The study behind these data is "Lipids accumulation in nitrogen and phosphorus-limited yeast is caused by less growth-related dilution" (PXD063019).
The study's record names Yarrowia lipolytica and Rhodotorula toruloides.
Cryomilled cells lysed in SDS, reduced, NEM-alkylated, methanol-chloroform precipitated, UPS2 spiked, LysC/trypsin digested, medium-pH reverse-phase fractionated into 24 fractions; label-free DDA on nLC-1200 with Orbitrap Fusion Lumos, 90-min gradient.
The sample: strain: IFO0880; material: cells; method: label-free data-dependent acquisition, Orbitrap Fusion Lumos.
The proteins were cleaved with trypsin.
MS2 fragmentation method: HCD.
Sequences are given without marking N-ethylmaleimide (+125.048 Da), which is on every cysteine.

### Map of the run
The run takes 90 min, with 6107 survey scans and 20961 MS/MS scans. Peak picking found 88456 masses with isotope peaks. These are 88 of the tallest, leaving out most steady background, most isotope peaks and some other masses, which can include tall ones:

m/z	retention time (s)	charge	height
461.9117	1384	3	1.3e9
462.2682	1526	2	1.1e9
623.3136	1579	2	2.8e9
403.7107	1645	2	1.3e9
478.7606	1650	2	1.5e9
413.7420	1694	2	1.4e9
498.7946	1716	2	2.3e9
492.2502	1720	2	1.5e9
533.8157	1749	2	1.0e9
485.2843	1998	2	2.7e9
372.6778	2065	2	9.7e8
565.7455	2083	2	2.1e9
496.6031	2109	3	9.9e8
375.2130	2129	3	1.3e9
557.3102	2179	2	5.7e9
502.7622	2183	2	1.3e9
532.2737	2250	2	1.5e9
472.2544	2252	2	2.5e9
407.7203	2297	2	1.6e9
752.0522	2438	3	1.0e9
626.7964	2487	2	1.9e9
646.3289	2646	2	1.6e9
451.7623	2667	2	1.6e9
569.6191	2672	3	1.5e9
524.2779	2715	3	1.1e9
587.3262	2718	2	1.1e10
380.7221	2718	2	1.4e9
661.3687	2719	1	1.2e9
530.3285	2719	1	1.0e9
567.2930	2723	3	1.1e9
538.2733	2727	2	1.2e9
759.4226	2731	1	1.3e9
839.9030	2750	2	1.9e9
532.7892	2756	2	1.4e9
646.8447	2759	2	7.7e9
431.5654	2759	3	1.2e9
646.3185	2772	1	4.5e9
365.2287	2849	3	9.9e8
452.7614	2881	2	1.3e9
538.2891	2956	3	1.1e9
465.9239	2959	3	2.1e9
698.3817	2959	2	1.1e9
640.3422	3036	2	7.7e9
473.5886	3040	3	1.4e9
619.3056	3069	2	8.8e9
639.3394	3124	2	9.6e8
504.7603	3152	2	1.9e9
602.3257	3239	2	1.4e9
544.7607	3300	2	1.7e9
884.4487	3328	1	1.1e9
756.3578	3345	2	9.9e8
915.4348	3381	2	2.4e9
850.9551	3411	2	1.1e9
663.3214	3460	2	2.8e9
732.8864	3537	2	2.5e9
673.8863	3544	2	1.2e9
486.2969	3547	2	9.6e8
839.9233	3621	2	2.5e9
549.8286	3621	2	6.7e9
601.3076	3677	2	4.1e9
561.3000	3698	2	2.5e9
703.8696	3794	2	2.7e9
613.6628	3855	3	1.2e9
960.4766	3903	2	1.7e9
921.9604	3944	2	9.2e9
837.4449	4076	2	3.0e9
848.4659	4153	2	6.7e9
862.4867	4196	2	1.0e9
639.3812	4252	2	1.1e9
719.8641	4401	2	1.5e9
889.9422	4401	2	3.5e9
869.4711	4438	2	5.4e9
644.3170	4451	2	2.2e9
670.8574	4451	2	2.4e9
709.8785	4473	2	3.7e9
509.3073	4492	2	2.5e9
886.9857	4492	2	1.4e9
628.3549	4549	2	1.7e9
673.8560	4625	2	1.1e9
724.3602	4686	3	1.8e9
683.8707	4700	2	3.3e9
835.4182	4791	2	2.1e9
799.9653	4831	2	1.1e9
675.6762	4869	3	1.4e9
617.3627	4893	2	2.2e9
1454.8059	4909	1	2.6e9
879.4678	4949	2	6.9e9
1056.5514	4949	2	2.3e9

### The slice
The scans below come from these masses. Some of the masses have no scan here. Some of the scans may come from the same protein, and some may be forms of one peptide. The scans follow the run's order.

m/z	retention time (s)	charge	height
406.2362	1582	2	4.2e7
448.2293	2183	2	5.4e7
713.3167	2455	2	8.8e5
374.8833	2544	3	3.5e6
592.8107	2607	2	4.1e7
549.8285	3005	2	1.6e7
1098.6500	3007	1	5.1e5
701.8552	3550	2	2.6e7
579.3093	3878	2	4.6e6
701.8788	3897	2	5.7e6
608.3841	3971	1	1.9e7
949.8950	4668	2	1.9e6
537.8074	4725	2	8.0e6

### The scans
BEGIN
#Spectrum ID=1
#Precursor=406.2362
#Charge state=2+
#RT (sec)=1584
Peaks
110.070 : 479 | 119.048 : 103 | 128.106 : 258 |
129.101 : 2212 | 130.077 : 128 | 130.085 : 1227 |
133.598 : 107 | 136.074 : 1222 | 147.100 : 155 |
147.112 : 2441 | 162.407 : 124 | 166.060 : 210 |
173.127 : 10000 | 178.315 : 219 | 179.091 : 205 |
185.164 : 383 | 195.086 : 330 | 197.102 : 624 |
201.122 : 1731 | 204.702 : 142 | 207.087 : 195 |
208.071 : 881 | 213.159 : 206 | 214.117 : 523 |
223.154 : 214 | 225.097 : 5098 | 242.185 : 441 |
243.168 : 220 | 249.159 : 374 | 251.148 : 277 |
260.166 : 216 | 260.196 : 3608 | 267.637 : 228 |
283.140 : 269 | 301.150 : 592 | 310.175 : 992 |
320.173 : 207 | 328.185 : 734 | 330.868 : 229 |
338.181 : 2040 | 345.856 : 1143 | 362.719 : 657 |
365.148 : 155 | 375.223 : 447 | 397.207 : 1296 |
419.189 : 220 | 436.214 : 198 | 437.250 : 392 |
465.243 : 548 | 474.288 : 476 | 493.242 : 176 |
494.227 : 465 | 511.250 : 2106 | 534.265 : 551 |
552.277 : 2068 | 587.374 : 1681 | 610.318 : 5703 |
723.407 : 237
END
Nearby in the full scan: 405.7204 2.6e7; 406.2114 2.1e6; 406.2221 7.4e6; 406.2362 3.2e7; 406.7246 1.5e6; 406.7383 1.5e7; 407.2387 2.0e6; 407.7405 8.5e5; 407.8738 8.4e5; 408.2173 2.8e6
Candidate sequences:
1. SHIVDLK (high, 99%)
Source protein: DNA-directed RNA polymerase subunit beta (RHTO0S_14e01024g, A0A061BJQ2)
Peak assignments:
147.112	y1
260.196	y2
375.223	y3
474.288	y4
587.374	y5
362.719	y6^2+
225.097	b2
338.181	b3
437.250	b4
552.277	b5
129.101	y1-H2O
130.085	y1-NH3
242.185	y2-H2O
243.168	y2-NH3
207.087	b2-H2O
320.173	b3-H2O
534.265	b5-H2O
267.637	b5-H2O^2+
197.102	a2
328.185	internal-IVD
465.243	internal-HIVD
110.070	imm. H

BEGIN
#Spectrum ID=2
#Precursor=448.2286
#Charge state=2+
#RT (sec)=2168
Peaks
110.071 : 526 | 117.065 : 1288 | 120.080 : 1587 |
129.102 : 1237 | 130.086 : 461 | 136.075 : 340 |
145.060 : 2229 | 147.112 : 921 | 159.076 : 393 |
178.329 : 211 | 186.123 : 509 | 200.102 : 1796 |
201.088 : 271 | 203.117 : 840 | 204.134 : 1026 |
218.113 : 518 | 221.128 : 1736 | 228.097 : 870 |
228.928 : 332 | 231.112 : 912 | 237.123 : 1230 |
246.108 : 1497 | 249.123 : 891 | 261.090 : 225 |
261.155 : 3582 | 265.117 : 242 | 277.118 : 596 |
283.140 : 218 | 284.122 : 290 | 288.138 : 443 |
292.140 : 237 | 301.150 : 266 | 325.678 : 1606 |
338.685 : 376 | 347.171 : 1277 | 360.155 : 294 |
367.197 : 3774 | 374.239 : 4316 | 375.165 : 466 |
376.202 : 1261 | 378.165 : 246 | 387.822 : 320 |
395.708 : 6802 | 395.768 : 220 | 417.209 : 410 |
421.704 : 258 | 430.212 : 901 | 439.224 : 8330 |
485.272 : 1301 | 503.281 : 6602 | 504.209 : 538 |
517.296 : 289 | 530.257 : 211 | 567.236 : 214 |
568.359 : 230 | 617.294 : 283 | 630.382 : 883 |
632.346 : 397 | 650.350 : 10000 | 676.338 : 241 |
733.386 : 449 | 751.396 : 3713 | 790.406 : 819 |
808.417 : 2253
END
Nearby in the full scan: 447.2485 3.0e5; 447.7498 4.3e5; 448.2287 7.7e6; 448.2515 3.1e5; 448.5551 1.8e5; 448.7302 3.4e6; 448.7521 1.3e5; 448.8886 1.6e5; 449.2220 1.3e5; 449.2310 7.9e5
Candidate sequences:
1. SGTFELGGK (high, 99%)
Source protein: Guanosine-3',5'-bis(diphosphate) 3'-pyrophosphohydrolase MESH1 (FGENESH: predicted gene_9.209, A0A0K3CK04)
Peak assignments:
147.112	y1
204.134	y2
261.155	y3
374.239	y4
503.281	y5
650.350	y6
325.678	y6^2+
751.396	y7
376.202	y7^2+
808.417	y8
145.060	b2
246.108	b3
129.102	y1-H2O
130.086	y1-NH3
186.123	y2-H2O
485.272	y5-H2O
733.386	y7-H2O
367.197	y7-H2O^2+
790.406	y8-H2O
395.708	y8-H2O^2+
228.097	b3-H2O
375.165	b4-H2O
504.209	b5-H2O
617.294	b6-H2O
117.065	a2
218.113	a3
439.224	precursor-H2O^2+
159.076	internal-GT
221.128	internal-TF-CO
231.112	internal-TF-H2O
249.123	internal-TF
277.118	internal-FE
360.155	internal-TFE-H2O
378.165	internal-TFE
120.080	imm. F

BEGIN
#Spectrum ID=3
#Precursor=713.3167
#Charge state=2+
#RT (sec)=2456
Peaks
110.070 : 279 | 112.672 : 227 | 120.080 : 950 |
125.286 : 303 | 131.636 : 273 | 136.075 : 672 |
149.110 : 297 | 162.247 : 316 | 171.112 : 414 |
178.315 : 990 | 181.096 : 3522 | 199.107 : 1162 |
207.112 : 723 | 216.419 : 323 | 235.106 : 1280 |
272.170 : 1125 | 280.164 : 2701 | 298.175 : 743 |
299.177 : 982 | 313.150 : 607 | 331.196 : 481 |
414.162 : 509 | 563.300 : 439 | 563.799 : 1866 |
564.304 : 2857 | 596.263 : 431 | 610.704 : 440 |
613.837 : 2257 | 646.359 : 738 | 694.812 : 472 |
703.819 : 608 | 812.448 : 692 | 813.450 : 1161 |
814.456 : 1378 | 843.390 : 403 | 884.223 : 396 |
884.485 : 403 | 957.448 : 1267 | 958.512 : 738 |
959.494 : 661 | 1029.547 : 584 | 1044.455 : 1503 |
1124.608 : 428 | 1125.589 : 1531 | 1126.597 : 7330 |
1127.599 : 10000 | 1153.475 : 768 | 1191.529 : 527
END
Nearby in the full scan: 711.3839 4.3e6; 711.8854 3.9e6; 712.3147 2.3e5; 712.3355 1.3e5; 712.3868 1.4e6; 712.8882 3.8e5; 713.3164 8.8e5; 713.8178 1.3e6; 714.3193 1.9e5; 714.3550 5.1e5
Candidate sequences: unidentified

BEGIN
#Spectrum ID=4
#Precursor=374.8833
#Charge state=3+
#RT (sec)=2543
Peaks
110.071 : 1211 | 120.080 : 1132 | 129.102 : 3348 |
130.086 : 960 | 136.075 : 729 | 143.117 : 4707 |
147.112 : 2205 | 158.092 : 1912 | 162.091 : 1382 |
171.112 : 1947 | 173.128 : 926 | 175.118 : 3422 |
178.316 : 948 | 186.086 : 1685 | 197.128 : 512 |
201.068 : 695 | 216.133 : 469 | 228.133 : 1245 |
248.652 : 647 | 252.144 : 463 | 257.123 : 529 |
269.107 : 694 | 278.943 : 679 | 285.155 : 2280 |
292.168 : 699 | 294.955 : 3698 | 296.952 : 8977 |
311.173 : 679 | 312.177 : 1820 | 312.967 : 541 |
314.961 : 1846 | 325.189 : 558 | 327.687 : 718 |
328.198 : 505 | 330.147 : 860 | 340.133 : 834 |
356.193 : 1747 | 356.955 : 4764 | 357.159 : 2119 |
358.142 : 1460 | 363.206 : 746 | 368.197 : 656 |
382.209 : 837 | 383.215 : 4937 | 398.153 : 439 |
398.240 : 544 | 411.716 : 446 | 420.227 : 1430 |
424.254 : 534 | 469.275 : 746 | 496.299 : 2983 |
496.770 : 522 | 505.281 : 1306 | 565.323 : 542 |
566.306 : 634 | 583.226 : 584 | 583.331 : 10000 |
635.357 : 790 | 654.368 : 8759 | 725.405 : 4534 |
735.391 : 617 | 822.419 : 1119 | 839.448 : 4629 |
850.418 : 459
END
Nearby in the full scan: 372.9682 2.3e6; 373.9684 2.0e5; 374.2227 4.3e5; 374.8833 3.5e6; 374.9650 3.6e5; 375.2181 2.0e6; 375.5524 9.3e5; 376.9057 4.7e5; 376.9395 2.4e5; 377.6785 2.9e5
Candidate sequences:
1. IGLNAASLAHR (high, 99%)
Source protein: Helicase C-terminal domain-containing protein (AAT19DRAFT_11718, A0A2S9ZWD9)
Peak assignments:
175.118	y1
312.177	y2
383.215	y3
496.299	y4
248.652	y4^2+
583.331	y5
292.168	y5^2+
654.368	y6
327.687	y6^2+
725.405	y7
363.206	y7^2+
839.448	y8
420.227	y8^2+
505.281	y10^2+
171.112	b2
398.240	b4
469.275	b5
158.092	y1-NH3
565.323	y5-H2O
566.306	y5-NH3
822.419	y8-NH3
411.716	y8-NH3^2+
496.770	y10-NH3^2+
143.117	a2
186.086	internal-NA
228.133	internal-LN
257.123	internal-NAA
285.155	internal-GLN
356.193	internal-GLNA
110.071	imm. H

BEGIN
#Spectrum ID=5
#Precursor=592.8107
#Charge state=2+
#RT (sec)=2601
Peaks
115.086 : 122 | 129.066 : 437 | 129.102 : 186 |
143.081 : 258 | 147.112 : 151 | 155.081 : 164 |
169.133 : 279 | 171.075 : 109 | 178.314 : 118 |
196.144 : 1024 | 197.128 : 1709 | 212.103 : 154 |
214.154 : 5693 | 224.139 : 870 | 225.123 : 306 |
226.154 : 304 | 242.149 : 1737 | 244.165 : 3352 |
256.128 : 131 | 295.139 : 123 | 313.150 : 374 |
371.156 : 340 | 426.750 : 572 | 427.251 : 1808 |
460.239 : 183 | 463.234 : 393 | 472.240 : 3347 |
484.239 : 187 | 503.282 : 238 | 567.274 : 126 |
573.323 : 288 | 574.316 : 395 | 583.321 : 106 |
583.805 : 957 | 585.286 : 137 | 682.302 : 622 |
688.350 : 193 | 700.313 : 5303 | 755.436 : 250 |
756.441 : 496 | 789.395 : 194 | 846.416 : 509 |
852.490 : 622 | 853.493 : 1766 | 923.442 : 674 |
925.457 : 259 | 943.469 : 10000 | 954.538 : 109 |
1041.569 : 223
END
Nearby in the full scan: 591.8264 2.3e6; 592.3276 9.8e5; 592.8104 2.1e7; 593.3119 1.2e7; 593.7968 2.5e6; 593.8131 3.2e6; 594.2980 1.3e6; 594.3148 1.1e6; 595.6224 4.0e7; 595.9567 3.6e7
Candidate sequences:
1. QIPGTDLTDPK (high, 99%)
Source protein: DNA-directed RNA polymerase subunit beta (RHTO0S_14e01024g, A0A061BJQ2)
Peak assignments:
147.112	y1
244.165	y2
460.239	y4
573.323	y5
688.350	y6
789.395	y7
846.416	y8
943.469	y9
472.240	y9^2+
242.149	b2
129.102	y1-H2O
226.154	y2-H2O
925.457	y9-H2O
463.234	y9-H2O^2+
224.139	b2-H2O
225.123	b2-NH3
923.442	b9-H2O
214.154	a2
583.805	precursor-H2O^2+
155.081	internal-PG
256.128	internal-PGT
371.156	internal-PGTD
484.239	internal-PGTDL
585.286	internal-PGTDLT

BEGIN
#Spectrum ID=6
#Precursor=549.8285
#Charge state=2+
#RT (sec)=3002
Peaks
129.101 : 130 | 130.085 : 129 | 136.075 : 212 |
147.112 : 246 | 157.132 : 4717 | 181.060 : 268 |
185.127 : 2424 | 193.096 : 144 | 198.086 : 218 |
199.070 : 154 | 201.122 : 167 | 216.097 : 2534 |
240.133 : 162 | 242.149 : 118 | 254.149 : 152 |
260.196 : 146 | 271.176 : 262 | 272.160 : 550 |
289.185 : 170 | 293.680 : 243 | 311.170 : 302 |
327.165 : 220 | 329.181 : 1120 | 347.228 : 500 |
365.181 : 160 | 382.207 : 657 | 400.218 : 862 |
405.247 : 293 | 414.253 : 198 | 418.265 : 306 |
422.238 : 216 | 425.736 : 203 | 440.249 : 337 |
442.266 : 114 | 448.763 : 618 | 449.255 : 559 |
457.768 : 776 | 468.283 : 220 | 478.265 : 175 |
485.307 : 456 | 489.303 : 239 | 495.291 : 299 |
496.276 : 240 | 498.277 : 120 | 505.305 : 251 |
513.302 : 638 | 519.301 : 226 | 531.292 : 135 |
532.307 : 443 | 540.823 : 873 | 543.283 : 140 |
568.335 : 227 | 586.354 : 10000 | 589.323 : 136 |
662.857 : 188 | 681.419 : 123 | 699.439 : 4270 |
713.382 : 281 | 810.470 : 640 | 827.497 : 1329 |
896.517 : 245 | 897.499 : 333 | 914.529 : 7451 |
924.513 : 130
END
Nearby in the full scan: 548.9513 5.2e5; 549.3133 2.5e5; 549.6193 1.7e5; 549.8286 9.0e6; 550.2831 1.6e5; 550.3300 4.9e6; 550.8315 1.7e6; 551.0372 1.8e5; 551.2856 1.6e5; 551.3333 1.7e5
Candidate sequences:
1. ALSQLPAASLK (high, 99%)
Source protein: Helicase C-terminal domain-containing protein (AAT19DRAFT_11718, A0A2S9ZWD9)
Peak assignments:
147.112	y1
260.196	y2
347.228	y3
418.265	y4
489.303	y5
586.354	y6
293.680	y6^2+
699.439	y7
827.497	y8
414.253	y8^2+
914.529	y9
457.768	y9^2+
185.127	b2
272.160	b3
400.218	b4
513.302	b5
129.101	y1-H2O
130.085	y1-NH3
810.470	y8-NH3
405.247	y8-H2O^2+
896.517	y9-H2O
897.499	y9-NH3
448.763	y9-H2O^2+
449.255	y9-NH3^2+
505.305	y10-H2O^2+
254.149	b3-H2O
382.207	b4-H2O
495.291	b5-H2O
496.276	b5-NH3
157.132	a2
485.307	a5
540.823	precursor-H2O^2+
198.086	internal-SQ-H2O
201.122	internal-LS
216.097	internal-SQ
240.133	internal-PAA
242.149	internal-QL
311.170	internal-LSQ-H2O
327.165	internal-PAAS
329.181	internal-LSQ
440.249	internal-PAASL
442.266	internal-LSQL

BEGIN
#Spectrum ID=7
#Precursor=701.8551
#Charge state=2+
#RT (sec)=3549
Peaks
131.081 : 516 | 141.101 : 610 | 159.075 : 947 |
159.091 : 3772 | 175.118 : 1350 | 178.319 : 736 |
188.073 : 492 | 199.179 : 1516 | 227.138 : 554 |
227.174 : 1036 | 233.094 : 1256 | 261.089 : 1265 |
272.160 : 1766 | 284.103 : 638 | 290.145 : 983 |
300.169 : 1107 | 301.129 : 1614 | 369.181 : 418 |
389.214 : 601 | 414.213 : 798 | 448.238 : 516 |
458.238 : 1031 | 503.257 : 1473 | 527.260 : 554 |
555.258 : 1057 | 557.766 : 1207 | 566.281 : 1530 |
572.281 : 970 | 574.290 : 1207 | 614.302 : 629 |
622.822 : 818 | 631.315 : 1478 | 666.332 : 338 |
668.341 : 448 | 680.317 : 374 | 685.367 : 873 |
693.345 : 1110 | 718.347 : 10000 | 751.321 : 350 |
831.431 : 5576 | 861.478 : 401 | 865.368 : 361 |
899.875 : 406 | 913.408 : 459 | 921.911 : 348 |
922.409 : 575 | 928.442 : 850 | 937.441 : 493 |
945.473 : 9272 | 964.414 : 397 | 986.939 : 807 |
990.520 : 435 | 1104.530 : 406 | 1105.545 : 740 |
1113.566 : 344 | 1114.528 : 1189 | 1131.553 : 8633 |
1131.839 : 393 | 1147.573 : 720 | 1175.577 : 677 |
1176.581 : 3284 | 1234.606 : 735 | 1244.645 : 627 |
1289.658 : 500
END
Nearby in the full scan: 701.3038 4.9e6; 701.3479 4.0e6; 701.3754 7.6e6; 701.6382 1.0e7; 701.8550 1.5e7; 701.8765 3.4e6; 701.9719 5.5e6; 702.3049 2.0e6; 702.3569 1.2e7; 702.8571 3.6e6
Candidate sequences:
1. SAIWNLSQNVDR (high, 99%)
Source protein: Helicase C-terminal domain-containing protein (AAT19DRAFT_11718, A0A2S9ZWD9)
Peak assignments:
175.118	y1
290.145	y2
389.214	y3
503.257	y4
631.315	y5
718.347	y6
831.431	y7
945.473	y8
1131.553	y9
566.281	y9^2+
1244.645	y10
622.822	y10^2+
159.075	b2
272.160	b3
458.238	b4
572.281	b5
685.367	b6
1113.566	b10
928.442	y8-NH3
1114.528	y9-NH3
557.766	y9-NH3^2+
555.258	b5-NH3
668.341	b6-NH3
131.081	a2
693.345	precursor-NH3^2+
300.169	internal-IW
301.129	internal-WN
414.213	internal-IWN
159.091	imm. W

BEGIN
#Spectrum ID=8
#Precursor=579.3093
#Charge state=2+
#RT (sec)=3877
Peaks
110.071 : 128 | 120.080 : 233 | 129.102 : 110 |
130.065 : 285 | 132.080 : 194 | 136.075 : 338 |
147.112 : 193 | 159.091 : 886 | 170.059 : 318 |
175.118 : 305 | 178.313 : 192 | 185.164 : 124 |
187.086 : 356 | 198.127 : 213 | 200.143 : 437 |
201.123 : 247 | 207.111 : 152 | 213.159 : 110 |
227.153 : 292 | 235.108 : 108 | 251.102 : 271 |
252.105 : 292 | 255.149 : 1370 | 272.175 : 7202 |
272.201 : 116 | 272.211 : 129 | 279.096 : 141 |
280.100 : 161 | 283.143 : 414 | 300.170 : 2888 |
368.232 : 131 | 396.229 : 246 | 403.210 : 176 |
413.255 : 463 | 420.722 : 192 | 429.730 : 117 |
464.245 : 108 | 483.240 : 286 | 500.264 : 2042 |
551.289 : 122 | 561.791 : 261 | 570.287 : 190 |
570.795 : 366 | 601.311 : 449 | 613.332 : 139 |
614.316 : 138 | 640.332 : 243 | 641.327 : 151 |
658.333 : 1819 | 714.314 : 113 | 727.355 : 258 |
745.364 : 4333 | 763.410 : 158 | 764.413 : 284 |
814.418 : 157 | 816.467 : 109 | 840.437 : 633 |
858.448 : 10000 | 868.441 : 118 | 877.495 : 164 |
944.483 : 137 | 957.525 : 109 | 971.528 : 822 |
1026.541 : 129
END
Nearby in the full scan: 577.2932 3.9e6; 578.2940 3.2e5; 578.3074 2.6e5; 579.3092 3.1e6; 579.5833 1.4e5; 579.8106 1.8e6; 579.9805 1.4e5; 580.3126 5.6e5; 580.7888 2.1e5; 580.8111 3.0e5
Candidate sequences:
1. WILSGTPPMR (high, 99%)
Source protein: Helicase C-terminal domain-containing protein (AAT19DRAFT_11718, A0A2S9ZWD9)
Peak assignments:
175.118	y1
403.210	y3
500.264	y4
601.311	y5
658.333	y6
745.364	y7
858.448	y8
429.730	y8^2+
971.528	y9
300.170	b2
413.255	b3
483.240	y4-NH3
727.355	y7-H2O
840.437	y8-H2O
420.722	y8-H2O^2+
272.175	a2
570.795	precursor-NH3^2+
201.123	internal-LS
159.091	imm. W

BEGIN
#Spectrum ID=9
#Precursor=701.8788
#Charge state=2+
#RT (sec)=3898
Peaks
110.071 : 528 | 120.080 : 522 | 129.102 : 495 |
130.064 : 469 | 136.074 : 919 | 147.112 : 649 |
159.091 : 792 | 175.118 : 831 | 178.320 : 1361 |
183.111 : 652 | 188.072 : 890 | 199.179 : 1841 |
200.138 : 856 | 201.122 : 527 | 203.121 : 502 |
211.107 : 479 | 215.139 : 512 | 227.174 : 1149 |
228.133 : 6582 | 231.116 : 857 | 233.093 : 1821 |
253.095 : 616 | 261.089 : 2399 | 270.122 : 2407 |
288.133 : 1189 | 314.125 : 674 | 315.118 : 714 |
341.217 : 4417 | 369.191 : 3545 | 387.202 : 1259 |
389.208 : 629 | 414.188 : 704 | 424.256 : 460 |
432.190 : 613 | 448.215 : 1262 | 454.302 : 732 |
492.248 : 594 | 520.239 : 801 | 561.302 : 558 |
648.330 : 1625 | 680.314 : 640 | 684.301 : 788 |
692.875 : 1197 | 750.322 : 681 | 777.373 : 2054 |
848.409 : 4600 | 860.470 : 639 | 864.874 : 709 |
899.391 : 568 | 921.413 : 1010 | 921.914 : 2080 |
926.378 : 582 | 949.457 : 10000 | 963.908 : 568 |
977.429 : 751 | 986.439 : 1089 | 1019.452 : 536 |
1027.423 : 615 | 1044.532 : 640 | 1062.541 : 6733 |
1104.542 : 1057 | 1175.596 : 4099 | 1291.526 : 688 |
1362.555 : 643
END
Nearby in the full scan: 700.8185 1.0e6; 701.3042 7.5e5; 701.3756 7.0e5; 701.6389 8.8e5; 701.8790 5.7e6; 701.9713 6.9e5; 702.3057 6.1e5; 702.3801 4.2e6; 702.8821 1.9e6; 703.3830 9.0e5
Candidate sequences:
1. LNILTAESLGTDR (high, 99%)
Source protein: Helicase C-terminal domain-containing protein (AAT19DRAFT_11718, A0A2S9ZWD9)
Peak assignments:
175.118	y1
448.215	y4
561.302	y5
648.330	y6
777.373	y7
848.409	y8
949.457	y9
1062.541	y10
228.133	b2
341.217	b3
454.302	b4
1044.532	y10-H2O
211.107	b2-NH3
200.138	a2
692.875	precursor-H2O^2+
183.111	internal-SL-H2O
199.179	internal-IL-CO
201.122	internal-SL
215.139	internal-LT
227.174	internal-IL

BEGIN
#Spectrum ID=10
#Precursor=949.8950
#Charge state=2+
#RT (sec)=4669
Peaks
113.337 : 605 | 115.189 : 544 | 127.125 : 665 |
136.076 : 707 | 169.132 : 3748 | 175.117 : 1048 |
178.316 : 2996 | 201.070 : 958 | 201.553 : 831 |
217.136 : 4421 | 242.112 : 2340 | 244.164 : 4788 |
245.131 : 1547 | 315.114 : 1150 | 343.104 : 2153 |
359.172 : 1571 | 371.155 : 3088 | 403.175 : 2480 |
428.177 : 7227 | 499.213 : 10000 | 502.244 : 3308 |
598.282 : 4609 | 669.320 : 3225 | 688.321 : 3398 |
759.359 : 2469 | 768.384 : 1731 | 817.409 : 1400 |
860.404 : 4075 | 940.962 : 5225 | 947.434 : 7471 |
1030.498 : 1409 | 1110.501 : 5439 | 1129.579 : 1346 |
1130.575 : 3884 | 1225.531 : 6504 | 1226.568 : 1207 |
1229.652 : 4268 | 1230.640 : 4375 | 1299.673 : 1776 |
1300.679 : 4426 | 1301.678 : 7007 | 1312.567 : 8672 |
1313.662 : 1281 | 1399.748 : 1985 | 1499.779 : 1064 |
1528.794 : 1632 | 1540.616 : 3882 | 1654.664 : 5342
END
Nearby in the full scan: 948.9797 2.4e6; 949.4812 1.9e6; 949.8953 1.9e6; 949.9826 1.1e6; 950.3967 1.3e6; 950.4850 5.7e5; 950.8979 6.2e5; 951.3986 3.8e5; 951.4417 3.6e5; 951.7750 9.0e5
Candidate sequences:
1. LMNCSDYSTAWVCR (high, 99%)
Source protein: DNA-directed RNA polymerase subunit beta (RHTO0S_14e01024g, A0A061BJQ2)
Peak assignments:
175.117	y1
403.175	y2
502.244	y3
688.321	y4
759.359	y5
860.404	y6
947.434	y7
1110.501	y8
1225.531	y9
1312.567	y10
1540.616	y11
1654.664	y12
245.131	b2
359.172	b3
217.136	a2
343.104	internal-NC
136.076	imm. Y

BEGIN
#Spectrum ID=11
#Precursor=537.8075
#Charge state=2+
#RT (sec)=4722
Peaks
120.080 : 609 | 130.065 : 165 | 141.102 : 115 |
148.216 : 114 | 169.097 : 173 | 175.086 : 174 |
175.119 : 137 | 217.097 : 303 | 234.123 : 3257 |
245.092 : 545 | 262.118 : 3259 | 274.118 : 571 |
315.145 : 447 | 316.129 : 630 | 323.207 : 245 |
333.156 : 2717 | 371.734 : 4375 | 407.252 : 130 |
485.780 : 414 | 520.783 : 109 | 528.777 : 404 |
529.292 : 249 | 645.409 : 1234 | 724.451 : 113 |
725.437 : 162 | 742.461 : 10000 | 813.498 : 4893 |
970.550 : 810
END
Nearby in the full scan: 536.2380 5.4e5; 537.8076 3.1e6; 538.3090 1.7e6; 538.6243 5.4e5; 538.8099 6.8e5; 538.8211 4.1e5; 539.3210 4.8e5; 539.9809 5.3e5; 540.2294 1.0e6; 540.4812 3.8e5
Candidate sequences:
1. NFAPPLLFR (high, 99%)
Source protein: Helicase C-terminal domain-containing protein (AAT19DRAFT_11718, A0A2S9ZWD9)
Peak assignments:
175.119	y1
645.409	y5
323.207	y5^2+
742.461	y6
371.734	y6^2+
813.498	y7
407.252	y7^2+
262.118	b2
333.156	b3
725.437	y6-NH3
245.092	b2-NH3
315.145	b3-H2O
316.129	b3-NH3
234.123	a2
529.292	precursor-NH3^2+
141.102	internal-AP-CO
169.097	internal-AP
120.080	imm. F

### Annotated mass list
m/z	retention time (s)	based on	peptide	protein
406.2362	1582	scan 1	SHIVDLK	DNA-directed RNA polymerase subunit beta (A0A061BJQ2)
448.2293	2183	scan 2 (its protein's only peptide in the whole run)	SGTFELGGK	Guanosine-3',5'-bis(diphosphate) 3'-pyrophosphohydrolase MESH1 (A0A0K3CK04) (rests on one peptide)
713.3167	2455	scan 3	no label	-
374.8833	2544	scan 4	IGLNAASLAHR	Helicase C-terminal domain-containing protein (A0A2S9ZWD9)
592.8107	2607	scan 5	QIPGTDLTDPK	DNA-directed RNA polymerase subunit beta (A0A061BJQ2)
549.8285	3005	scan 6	ALSQLPAASLK	Helicase C-terminal domain-containing protein (A0A2S9ZWD9)
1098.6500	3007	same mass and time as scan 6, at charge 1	ALSQLPAASLK	Helicase C-terminal domain-containing protein (A0A2S9ZWD9)
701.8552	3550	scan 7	SAIWNLSQNVDR	Helicase C-terminal domain-containing protein (A0A2S9ZWD9)
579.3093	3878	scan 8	WILSGTPPMR	Helicase C-terminal domain-containing protein (A0A2S9ZWD9)
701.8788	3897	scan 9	LNILTAESLGTDR	Helicase C-terminal domain-containing protein (A0A2S9ZWD9)
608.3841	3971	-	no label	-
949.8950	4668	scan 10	LMNCSDYSTAWVCR	DNA-directed RNA polymerase subunit beta (A0A061BJQ2)
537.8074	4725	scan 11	NFAPPLLFR	Helicase C-terminal domain-containing protein (A0A2S9ZWD9)

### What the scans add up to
- Scans 1, 5 and 10: 3 peptides of DNA-directed RNA polymerase subunit beta (RHTO0S_14e01024g, A0A061BJQ2). These scans cover residues 449-459, 820-826 and 1109-1122 of its 1235 residues.
- Scans 4, 6, 7, 8, 9 and 11: 6 peptides of Helicase C-terminal domain-containing protein (AAT19DRAFT_11718, A0A2S9ZWD9). These scans cover residues 121-129, 392-403, 1030-1051, 1413-1422 and 1797-1809 of its 2424 residues.